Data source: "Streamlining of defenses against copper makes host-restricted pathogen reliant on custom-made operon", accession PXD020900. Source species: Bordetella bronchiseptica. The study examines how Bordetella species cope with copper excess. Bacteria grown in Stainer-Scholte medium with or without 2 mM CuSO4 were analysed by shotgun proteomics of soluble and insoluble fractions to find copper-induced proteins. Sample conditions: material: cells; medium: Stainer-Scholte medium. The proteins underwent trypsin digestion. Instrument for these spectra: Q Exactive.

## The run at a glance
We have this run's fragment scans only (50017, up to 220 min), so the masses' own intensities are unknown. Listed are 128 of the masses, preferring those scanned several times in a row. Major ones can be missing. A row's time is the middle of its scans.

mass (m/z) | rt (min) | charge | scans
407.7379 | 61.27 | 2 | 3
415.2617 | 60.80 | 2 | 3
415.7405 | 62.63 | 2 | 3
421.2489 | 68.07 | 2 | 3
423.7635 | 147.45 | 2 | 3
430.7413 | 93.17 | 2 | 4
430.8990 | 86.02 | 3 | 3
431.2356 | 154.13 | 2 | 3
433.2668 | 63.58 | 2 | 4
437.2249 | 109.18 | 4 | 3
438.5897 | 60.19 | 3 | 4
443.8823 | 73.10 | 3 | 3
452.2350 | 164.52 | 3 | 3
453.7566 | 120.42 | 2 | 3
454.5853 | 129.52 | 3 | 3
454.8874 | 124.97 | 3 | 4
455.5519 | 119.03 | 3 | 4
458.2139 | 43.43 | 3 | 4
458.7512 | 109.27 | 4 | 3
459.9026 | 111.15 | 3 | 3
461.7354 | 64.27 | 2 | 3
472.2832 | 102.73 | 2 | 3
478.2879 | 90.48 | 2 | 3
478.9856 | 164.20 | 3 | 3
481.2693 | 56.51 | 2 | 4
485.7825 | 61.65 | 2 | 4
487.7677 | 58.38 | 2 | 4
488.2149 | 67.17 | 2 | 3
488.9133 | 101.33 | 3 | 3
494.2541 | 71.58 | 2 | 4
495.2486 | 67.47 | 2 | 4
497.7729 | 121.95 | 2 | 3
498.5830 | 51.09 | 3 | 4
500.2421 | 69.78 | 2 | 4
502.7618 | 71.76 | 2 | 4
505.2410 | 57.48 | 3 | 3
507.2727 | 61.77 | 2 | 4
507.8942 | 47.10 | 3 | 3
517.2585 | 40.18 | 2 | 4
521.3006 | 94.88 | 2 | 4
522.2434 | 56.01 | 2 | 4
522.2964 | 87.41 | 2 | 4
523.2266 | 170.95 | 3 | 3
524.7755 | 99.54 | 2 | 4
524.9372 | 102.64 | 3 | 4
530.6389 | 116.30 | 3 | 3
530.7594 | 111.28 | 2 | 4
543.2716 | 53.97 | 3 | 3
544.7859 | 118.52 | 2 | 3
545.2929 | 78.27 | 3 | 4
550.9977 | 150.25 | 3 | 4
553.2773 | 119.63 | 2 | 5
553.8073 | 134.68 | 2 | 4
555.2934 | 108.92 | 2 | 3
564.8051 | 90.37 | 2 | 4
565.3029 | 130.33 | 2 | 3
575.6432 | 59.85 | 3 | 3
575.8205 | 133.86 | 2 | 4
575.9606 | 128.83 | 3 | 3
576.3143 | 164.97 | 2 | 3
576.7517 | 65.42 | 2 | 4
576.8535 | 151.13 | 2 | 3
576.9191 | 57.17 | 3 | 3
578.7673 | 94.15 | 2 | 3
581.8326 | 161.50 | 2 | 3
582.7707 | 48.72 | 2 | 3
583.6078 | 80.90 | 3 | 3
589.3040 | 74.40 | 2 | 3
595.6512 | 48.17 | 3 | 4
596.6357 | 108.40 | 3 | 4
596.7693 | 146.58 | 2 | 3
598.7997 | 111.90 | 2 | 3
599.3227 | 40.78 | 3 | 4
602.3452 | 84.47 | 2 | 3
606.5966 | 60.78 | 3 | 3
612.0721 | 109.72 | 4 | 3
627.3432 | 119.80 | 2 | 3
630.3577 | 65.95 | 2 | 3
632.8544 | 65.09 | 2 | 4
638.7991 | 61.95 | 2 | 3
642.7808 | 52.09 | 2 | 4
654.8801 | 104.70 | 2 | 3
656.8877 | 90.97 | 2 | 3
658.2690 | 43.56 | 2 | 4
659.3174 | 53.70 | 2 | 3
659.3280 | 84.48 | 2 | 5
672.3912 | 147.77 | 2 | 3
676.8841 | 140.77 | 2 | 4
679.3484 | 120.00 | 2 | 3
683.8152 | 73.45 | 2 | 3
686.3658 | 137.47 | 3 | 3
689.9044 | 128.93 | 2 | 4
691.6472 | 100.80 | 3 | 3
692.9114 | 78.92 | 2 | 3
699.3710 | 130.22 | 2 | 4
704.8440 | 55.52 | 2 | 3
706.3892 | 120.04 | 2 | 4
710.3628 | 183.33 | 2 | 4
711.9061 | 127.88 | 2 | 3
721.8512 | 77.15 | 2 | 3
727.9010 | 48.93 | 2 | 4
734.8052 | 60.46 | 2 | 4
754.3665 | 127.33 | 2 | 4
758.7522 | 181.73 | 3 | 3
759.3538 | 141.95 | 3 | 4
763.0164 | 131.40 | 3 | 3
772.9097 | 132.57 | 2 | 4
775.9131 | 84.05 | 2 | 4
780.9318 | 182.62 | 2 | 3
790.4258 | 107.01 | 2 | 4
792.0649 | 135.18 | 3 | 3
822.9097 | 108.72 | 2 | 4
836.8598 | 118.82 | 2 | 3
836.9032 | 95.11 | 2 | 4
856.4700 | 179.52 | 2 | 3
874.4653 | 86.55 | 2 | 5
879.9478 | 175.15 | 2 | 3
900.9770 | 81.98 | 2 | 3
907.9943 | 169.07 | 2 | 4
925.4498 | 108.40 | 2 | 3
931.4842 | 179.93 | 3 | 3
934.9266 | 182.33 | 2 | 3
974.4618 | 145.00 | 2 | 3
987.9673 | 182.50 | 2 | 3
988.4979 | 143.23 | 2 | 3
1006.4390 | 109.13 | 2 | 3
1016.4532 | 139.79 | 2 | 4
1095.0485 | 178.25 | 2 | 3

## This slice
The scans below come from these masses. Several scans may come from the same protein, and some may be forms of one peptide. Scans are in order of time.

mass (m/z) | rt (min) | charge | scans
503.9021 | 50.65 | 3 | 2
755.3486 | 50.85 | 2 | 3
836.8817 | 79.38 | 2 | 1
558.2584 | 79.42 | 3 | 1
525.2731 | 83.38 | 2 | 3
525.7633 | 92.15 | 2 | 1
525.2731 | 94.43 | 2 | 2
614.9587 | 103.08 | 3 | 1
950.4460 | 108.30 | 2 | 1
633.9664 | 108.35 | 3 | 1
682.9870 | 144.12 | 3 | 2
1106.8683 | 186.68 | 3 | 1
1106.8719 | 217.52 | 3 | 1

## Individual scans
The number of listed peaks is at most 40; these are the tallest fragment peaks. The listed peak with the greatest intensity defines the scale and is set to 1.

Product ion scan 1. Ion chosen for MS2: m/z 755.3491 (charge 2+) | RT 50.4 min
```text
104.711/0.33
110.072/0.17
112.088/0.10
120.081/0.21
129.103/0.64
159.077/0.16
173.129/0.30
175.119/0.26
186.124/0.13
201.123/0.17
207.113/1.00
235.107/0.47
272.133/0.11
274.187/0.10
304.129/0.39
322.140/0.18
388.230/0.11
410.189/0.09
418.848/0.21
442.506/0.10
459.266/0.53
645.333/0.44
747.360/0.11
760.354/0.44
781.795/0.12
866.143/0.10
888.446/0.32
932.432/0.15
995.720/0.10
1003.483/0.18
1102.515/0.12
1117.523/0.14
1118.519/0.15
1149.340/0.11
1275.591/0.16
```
Peptide: SFSANDKDADAVNR (0.99)
From: Outer membrane porin protein (BB3842, A0A0H3LZ68)
Assignments: 207.113 a2; 459.266 y4; 235.107 b2; 760.354 y7; 645.333 y6; 304.129 b3-H2O; 888.446 y8; 175.119 y1; 120.081 F immonium; 322.140 b3; 1003.483 y9; 159.077 int SA; 1275.591 y12; 1118.519 y10 M+1; 1117.523 y10; 388.230 y3; 272.133 y2-NH3; 112.088 R-NH3 immonium

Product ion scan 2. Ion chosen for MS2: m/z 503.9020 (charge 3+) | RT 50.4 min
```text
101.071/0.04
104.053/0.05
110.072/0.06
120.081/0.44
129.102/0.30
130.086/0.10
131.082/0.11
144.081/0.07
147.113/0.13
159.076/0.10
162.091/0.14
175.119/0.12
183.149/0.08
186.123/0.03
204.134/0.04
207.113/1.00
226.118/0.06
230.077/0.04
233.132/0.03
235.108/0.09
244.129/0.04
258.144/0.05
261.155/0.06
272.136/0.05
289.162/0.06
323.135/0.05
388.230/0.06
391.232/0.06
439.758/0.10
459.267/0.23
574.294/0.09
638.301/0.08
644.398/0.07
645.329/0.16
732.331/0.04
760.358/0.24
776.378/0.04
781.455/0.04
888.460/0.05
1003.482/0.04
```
The same neutral mass as scan 1, in a different charge state and at about the same time. Recurring here: that scan's b2, y1, y3, y4, y6, y7, y8 and y9.
Peptide: SFSANDKDADAVNR (0.99)
From: Outer membrane porin protein (BB3842, A0A0H3LZ68)
Assignments: 207.113 a2; 120.081 F immonium; 760.358 y7; 459.267 y4; 645.329 y6; 175.119 y1; 131.082 int SA-CO; 159.076 int SA; 235.108 b2; 574.294 y5; 638.301 y12^2+; 289.162 y2; 388.230 y3; 888.460 y8; 272.136 y2-NH3; 1003.482 y9; 732.331 b7-H2O; 244.129 int DK; 230.077 int ND

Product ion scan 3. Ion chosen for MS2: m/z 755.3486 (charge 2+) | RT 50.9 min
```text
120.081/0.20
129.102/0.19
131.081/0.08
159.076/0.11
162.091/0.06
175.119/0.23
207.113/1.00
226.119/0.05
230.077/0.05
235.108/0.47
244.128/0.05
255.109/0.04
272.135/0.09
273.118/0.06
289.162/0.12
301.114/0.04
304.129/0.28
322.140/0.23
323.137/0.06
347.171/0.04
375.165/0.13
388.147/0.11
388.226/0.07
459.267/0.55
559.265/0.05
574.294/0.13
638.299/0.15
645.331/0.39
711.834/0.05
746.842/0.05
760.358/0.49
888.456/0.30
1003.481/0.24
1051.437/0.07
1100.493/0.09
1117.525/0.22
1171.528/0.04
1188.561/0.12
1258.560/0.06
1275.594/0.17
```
Same precursor as scan 1. Shared peaks include scan 1's y3, y4, y6, y7, y8, y9, y10 and y12.
Peptide: SFSANDKDADAVNR (0.99)
From: Outer membrane porin protein (BB3842, A0A0H3LZ68)
Assignments: 207.113 a2; 459.267 y4; 760.358 y7; 235.108 b2; 645.331 y6; 888.456 y8; 304.129 b3-H2O; 1003.481 y9; 175.119 y1; 322.140 b3; 1117.525 y10; 120.081 F immonium; 1275.594 y12; 638.299 y12^2+; 375.165 b4-H2O; 574.294 y5; 1188.561 y11; 289.162 y2; 159.076 int SA; 388.147 int SAND; 1100.493 y10-NH3; 272.135 y2-NH3; 131.081 int SA-CO; 1051.437 b10; 388.226 y3; 273.118 int SAN; 1258.560 y12-NH3; 746.842 p-NH3^2+; 230.077 int ND; 244.128 int DK; 711.834 y13^2+; 559.265 y10^2+; 301.114 int AND; 255.109 int SAN-H2O; 1171.528 y11-NH3

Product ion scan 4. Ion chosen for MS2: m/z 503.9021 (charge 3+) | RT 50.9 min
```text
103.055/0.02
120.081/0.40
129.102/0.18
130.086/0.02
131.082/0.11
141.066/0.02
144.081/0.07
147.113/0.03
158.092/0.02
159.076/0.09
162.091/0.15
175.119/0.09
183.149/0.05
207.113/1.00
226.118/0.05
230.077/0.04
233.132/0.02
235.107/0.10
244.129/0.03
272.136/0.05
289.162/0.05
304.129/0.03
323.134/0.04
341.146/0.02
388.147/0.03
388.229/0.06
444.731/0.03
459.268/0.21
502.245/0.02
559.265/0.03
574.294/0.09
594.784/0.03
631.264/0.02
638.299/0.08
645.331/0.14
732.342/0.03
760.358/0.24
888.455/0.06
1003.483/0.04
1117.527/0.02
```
The same precursor as scan 2. Recurring here: that scan's y3, y4, y5, y6, y7, y8, y9 and y12^2+.
Peptide: SFSANDKDADAVNR (0.99)
From: Outer membrane porin protein (BB3842, A0A0H3LZ68)
Assignments: 207.113 a2; 120.081 F immonium; 760.358 y7; 459.268 y4; 645.331 y6; 131.082 int SA-CO; 235.107 b2; 574.294 y5; 159.076 int SA; 175.119 y1; 638.299 y12^2+; 888.455 y8; 388.229 y3; 289.162 y2; 272.136 y2-NH3; 230.077 int ND; 1003.483 y9; 559.265 y10^2+; 594.784 y11^2+; 244.129 int DK; 388.147 int SAND; 444.731 y8^2+; 304.129 b3-H2O; 158.092 y1-NH3; 141.066 int SA-H2O; 502.245 y9^2+; 1117.527 y10

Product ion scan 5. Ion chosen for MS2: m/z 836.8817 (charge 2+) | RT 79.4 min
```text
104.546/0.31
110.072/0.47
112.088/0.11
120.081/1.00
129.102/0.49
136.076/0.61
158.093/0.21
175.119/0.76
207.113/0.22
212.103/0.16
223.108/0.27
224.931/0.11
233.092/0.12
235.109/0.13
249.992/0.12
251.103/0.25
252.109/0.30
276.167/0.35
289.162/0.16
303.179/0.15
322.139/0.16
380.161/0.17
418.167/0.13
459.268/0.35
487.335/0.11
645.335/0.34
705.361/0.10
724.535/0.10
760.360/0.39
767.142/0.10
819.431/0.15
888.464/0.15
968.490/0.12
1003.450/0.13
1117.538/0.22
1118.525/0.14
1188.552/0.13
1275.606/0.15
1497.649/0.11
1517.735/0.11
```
Relative to scan 4, the neutral mass is about 163.06 Da heavier. Recurring here: that scan's y1, y2, y4, y6, y7, y8 and y10.
Peptide: YSFSANDKDADAVNR (0.99)
From: Outer membrane porin protein (BB3842, A0A0H3LZ68)
Assignments: 120.081 F immonium; 175.119 y1; 136.076 Y immonium; 760.360 y7; 459.268 y4; 645.335 y6; 223.108 a2; 251.103 b2; 207.113 int SF-CO; 1117.538 y10; 158.093 y1-NH3; 380.161 b3-H2O; 289.162 y2; 322.139 int SFS; 888.464 y8; 1275.606 y12; 235.109 int SF; 1188.552 y11; 233.092 b2-H2O; 112.088 R-NH3 immonium

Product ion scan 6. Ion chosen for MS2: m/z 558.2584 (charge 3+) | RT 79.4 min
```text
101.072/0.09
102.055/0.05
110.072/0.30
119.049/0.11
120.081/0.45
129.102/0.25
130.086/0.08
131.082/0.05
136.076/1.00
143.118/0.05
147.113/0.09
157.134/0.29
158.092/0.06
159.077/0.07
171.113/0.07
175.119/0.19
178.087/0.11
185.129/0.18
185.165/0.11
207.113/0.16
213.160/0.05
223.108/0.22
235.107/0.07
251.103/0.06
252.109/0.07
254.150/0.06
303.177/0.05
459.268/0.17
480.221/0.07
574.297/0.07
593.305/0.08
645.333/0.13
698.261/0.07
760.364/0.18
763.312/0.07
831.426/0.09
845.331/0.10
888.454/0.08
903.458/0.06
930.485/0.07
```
Same neutral mass as scan 5, in a different charge state and at about the same time. Shared peaks include that scan's b2, y1, y4, y6, y7 and y8.
Peptide: YSFSANDKDADAVNR (0.99)
From: Outer membrane porin protein (BB3842, A0A0H3LZ68)
Assignments: 136.076 Y immonium; 120.081 F immonium; 223.108 a2; 175.119 y1; 760.364 y7; 459.268 y4; 207.113 int SF-CO; 645.333 y6; 888.454 y8; 171.113 int AV; 574.297 y5; 159.077 int SA; 235.107 int SF; 251.103 b2; 158.092 y1-NH3; 143.118 int AV-CO; 131.082 int SA-CO

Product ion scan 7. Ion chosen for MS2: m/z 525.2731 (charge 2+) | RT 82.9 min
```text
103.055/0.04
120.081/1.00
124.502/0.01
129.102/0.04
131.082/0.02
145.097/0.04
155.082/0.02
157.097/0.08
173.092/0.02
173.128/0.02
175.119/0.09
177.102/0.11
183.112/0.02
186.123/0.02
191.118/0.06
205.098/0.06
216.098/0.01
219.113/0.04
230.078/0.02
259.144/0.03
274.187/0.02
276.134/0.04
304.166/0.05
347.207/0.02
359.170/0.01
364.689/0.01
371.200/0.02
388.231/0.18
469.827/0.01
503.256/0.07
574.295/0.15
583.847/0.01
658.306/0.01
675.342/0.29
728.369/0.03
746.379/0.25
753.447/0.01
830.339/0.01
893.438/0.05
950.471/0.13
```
Peptide: VGFATADNVR (0.99)
From: Outer membrane porin protein (BB3842, A0A0H3LZ68)
Assignments: 120.081 F immonium; 675.342 y6; 746.379 y7; 388.231 y3; 574.295 y5; 950.471 y9; 177.102 int GF-CO; 175.119 y1; 157.097 b2; 503.256 y4; 191.118 int FA-CO; 205.098 int GF; 304.166 b3; 219.113 int FA; 129.102 a2; 276.134 int GFA; 145.097 int AT-CO; 728.369 y7-H2O; 173.092 int AT; 274.187 y2; 155.082 int AT-H2O; 371.200 y3-NH3; 230.078 int DN; 364.689 y7-H2O^2+

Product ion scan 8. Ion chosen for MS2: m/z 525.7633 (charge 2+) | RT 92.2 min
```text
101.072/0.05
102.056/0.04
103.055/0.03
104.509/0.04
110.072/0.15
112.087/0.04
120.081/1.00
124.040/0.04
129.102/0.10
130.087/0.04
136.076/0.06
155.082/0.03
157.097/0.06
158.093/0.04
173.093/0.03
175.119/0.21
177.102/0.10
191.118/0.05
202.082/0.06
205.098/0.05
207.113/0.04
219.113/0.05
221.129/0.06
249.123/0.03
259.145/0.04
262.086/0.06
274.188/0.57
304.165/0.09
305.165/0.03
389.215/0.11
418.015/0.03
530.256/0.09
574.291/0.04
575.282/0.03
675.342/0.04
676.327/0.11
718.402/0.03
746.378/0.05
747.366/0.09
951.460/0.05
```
Relative to scan 7, this peptide measures about 0.98 Da heavier. Recurring here: that scan's b2, b3, y1 and y2. Moved by the same mass: scan 7's y3 to 389.215, y5 to 575.282, y6 to 676.327, y7 to 747.366, y9 to 951.460.
Peptide: VGFATADN[Deamidated]VR (0.99)
From: Outer membrane porin protein (BB3842, A0A0H3LZ68)
Assignments: 120.081 F immonium; 274.188 y2; 175.119 y1; 389.215 y3; 676.327 y6; 177.102 int GF-CO; 129.102 a2; 747.366 y7; 304.165 b3; 157.097 b2; 191.118 int FA-CO; 205.098 int GF; 951.460 y9; 219.113 int FA; 158.093 y1-NH3; 112.087 R-NH3 immonium; 575.282 y5; 155.082 int AT-H2O; 173.093 int AT

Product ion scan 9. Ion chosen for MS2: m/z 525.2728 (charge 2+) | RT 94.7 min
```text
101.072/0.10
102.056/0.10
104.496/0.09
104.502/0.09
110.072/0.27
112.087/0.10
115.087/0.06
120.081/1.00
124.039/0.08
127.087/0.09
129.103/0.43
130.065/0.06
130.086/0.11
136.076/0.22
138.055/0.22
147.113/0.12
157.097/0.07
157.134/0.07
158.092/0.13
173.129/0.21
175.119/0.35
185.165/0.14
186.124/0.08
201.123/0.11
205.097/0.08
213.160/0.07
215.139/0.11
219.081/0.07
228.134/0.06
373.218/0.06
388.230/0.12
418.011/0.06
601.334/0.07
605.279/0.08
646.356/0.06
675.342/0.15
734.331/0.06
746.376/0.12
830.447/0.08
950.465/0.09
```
Same precursor as scan 7, but 12 min later. The peaks in common include scan 7's b2, y1, y3, y6, y7 and y9.
Peptide: VGFATADNVR (0.99)
From: Outer membrane porin protein (BB3842, A0A0H3LZ68)
Assignments: 120.081 F immonium; 129.103 a2; 175.119 y1; 675.342 y6; 158.092 y1-NH3; 388.230 y3; 746.376 y7; 112.087 R-NH3 immonium; 950.465 y9; 205.097 int GF; 157.097 b2

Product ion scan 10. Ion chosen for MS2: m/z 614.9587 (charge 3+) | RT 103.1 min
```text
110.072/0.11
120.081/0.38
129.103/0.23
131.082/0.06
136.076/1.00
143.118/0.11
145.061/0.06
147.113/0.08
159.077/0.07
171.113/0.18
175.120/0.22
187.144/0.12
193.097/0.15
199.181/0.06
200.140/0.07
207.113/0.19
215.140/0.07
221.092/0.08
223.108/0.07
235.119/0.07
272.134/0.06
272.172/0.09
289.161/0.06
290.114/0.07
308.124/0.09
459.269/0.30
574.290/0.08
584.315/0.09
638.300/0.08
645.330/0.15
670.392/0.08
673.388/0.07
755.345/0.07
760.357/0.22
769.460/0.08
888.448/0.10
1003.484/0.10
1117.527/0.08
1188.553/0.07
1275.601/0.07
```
Compared with scan 6, this peptide measures about 170.10 Da heavier. The peaks in common include scan 6's y1, y4, y5, y6, y7 and y8.
Peptide: IGYSFSANDKDADAVNR (0.99)
From: Outer membrane porin protein (BB3842, A0A0H3LZ68)
Assignments: 136.076 Y immonium; 120.081 F immonium; 459.269 y4; 175.120 y1; 760.357 y7; 171.113 b2; 193.097 int GY-CO; 645.330 y6; 143.118 a2; 888.448 y8; 1003.484 y9; 308.124 int GYS; 1117.527 y10; 574.290 y5; 221.092 int GY; 638.300 y12^2+; 1188.553 y11; 159.077 int SA; 755.345 y14^2+; 290.114 int GYS-H2O; 1275.601 y12; 289.161 y2; 272.134 y2-NH3; 131.082 int SA-CO

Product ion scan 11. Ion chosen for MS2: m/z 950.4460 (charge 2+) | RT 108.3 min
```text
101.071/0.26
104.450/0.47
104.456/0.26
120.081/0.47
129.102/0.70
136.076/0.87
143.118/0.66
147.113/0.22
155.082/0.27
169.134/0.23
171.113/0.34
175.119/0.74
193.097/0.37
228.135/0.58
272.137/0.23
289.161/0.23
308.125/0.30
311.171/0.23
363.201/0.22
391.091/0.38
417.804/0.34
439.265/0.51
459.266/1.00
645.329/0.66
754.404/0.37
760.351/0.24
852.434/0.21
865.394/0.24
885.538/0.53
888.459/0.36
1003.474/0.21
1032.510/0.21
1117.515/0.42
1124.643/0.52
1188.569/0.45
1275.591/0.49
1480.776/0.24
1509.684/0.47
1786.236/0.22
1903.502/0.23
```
Against scan 10, the neutral mass is about 57.02 Da heavier. Recurring here: scan 10's y4, y6, y7, y8, y9, y10, y11 and y12. Moved by the same mass: scan 10's b2 to 228.135 (b3 here).
Peptide: GIGYSFSANDKDADAVNR (0.99)
From: Outer membrane porin protein (BB3842, A0A0H3LZ68)
Assignments: 459.266 y4; 136.076 Y immonium; 175.119 y1; 143.118 a2; 645.329 y6; 228.135 b3; 1275.591 y12; 1509.684 y14; 120.081 F immonium; 1188.569 y11; 1117.515 y10; 888.459 y8; 171.113 b2; 308.125 int GYS; 865.394 y16^2+; 760.351 y7; 289.161 y2; 272.137 y2-NH3; 1003.474 y9

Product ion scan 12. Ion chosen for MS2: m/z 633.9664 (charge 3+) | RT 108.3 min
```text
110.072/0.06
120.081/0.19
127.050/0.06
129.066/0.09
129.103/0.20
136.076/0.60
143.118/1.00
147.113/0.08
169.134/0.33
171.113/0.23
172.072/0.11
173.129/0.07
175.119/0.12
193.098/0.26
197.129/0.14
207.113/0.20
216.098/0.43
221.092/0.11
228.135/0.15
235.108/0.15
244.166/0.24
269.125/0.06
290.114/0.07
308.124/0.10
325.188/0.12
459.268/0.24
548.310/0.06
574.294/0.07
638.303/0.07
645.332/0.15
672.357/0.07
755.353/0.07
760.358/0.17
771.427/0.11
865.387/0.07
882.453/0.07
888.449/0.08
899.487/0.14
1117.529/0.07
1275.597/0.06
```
The same neutral mass as scan 11, in a different charge state and at about the same time. Recurring here: scan 11's y1, y4, y6, y7, y8, y10, y12 and y16^2+.
Peptide: GIGYSFSANDKDADAVNR (0.99)
From: Outer membrane porin protein (BB3842, A0A0H3LZ68)
Assignments: 143.118 a2; 136.076 Y immonium; 193.098 int GY-CO; 459.268 y4; 171.113 b2; 207.113 int SF-CO; 120.081 F immonium; 760.358 y7; 228.135 b3; 235.108 int SF; 645.332 y6; 175.119 y1; 221.092 int GY; 308.124 int GYS; 888.449 y8; 1117.529 y10; 290.114 int GYS-H2O; 638.303 y12^2+; 865.387 y16^2+; 574.294 y5; 755.353 y14^2+; 1275.597 y12

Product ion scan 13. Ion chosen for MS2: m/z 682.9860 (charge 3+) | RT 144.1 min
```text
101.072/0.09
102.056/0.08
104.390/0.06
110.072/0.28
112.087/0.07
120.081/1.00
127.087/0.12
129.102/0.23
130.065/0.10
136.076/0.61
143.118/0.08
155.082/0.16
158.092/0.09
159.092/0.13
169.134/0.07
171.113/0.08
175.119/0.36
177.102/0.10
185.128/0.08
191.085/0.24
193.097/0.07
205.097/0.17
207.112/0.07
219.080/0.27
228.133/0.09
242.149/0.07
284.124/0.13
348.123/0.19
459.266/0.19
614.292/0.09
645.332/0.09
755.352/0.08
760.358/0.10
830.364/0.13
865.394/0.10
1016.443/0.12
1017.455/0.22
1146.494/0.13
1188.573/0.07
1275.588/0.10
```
Against scan 11, this peptide measures about 147.06 Da heavier. The peaks in common include scan 11's y1, y4, y6, y7, y11, y12 and y16^2+.
Peptide: FGIGYSFSANDKDADAVNR (0.99)
From: Outer membrane porin protein (BB3842, A0A0H3LZ68)
Assignments: 120.081 F immonium; 136.076 Y immonium; 175.119 y1; 459.266 y4; 205.097 b2; 830.364 b16^2+; 865.394 y16^2+; 1275.588 y12; 760.358 y7; 177.102 a2; 645.332 y6; 228.133 int GIG; 158.092 y1-NH3; 171.113 int GI; 755.352 y14^2+; 143.118 int GI-CO; 112.087 R-NH3 immonium; 1188.573 y11

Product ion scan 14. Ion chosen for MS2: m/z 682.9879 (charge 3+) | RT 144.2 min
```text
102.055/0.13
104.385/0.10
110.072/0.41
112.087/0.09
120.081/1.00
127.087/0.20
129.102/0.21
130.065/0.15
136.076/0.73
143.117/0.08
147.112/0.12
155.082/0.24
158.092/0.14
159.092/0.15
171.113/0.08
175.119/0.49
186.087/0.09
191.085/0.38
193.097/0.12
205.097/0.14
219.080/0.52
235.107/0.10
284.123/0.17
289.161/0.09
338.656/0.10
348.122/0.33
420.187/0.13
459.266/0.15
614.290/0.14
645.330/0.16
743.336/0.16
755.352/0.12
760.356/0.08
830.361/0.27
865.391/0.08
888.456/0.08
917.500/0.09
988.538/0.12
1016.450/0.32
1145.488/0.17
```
Same precursor as scan 13 and at about the same time. The peaks in common include that scan's b2, b16^2+, y1, y4, y6, y7, y14^2+ and y16^2+.
Peptide: FGIGYSFSANDKDADAVNR (0.99)
From: Outer membrane porin protein (BB3842, A0A0H3LZ68)
Assignments: 120.081 F immonium; 136.076 Y immonium; 175.119 y1; 830.361 b16^2+; 645.330 y6; 743.336 y7-NH3; 459.266 y4; 205.097 b2; 158.092 y1-NH3; 420.187 int FSAN; 755.352 y14^2+; 235.107 int SF; 186.087 int AN; 112.087 R-NH3 immonium; 289.161 y2; 760.356 y7; 865.391 y16^2+; 171.113 int GI; 143.117 int GI-CO; 888.456 y8

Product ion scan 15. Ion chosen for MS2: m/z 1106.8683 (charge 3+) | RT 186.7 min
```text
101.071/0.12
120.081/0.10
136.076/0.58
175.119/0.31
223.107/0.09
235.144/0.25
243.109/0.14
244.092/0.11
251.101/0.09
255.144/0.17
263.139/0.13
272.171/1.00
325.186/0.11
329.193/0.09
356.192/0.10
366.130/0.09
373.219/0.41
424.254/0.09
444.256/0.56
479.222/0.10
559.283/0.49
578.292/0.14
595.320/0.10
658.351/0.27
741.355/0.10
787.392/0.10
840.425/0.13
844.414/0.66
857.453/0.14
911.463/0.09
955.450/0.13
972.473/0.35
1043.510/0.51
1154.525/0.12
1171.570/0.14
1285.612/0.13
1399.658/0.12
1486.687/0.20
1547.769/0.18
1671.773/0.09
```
Peptide: YVNGPLNVALSYDQLNASNNQAQGEVDATPR (0.99)
From: Outer membrane porin protein (BB3842, A0A0H3LZ68)
Assignments: 272.171 y2; 844.414 y8; 136.076 Y immonium; 444.256 y4; 1043.510 y10; 559.283 y5; 373.219 y3; 972.473 y9; 175.119 y1; 658.351 y6; 235.144 a2; 1486.687 y14; 255.144 y2-NH3; 857.453 b8; 1171.570 y11; 243.109 int NQ; 1285.612 y12; 840.425 b8-NH3; 263.139 b2; 955.450 y9-NH3; 1399.658 y13; 101.071 Q immonium; 244.092 int DQ; 325.186 int PLN; 356.192 y3-NH3; 787.392 y7; 741.355 b7-NH3; 424.254 int PLNV; 251.101 int SY; 223.107 int SY-CO; 911.463 b9-NH3; 1671.773 y16; 366.130 int SYD

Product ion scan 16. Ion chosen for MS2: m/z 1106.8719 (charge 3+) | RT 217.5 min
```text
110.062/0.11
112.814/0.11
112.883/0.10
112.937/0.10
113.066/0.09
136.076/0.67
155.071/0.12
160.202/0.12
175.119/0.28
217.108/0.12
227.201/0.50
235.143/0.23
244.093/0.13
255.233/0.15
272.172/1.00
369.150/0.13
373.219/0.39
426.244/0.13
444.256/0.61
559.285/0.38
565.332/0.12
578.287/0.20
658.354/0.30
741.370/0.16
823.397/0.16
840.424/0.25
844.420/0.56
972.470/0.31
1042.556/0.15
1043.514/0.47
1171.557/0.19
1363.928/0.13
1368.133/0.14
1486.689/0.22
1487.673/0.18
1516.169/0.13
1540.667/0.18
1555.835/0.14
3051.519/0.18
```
Same precursor as scan 15, but 31 min later. The peaks in common include that scan's y3, y4, y5, y6, y8, y9, y10 and y14.
Peptide: YVNGPLNVALSYDQLNASNNQAQGEVDATPR (0.90)
From: Outer membrane porin protein (BB3842, A0A0H3LZ68)
Assignments: 272.172 y2; 136.076 Y immonium; 444.256 y4; 844.420 y8; 1043.514 y10; 373.219 y3; 559.285 y5; 972.470 y9; 658.354 y6; 175.119 y1; 840.424 b8-NH3; 235.143 a2; 1486.689 y14; 426.244 y4-H2O; 244.093 int DQ

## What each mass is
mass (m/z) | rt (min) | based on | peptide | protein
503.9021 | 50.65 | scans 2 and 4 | SFSANDKDADAVNR | Outer membrane porin protein (A0A0H3LZ68)
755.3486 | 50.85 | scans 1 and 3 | SFSANDKDADAVNR | Outer membrane porin protein (A0A0H3LZ68)
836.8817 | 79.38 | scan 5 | YSFSANDKDADAVNR | Outer membrane porin protein (A0A0H3LZ68)
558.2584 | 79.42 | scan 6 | YSFSANDKDADAVNR | Outer membrane porin protein (A0A0H3LZ68)
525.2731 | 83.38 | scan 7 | VGFATADNVR | Outer membrane porin protein (A0A0H3LZ68)
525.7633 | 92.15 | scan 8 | VGFATADN[Deamidated]VR | Outer membrane porin protein (A0A0H3LZ68)
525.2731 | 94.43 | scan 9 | VGFATADNVR | Outer membrane porin protein (A0A0H3LZ68)
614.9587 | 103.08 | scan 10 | IGYSFSANDKDADAVNR | Outer membrane porin protein (A0A0H3LZ68)
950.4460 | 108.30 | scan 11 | GIGYSFSANDKDADAVNR | Outer membrane porin protein (A0A0H3LZ68)
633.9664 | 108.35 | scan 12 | GIGYSFSANDKDADAVNR | Outer membrane porin protein (A0A0H3LZ68)
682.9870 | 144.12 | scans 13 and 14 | FGIGYSFSANDKDADAVNR | Outer membrane porin protein (A0A0H3LZ68)
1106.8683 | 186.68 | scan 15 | YVNGPLNVALSYDQLNASNNQAQGEVDATPR | Outer membrane porin protein (A0A0H3LZ68)
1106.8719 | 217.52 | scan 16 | YVNGPLNVALSYDQLNASNNQAQGEVDATPR | Outer membrane porin protein (A0A0H3LZ68)

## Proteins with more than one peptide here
- Scans 1, 2, 3, 4, 5, 6, 7, 8, 9, 10, 11, 12, 13, 14, 15 and 16: 7 peptides of Outer membrane porin protein (BB3842, A0A0H3LZ68). These scans cover residues 180-208 and 216-246 of its 388 residues.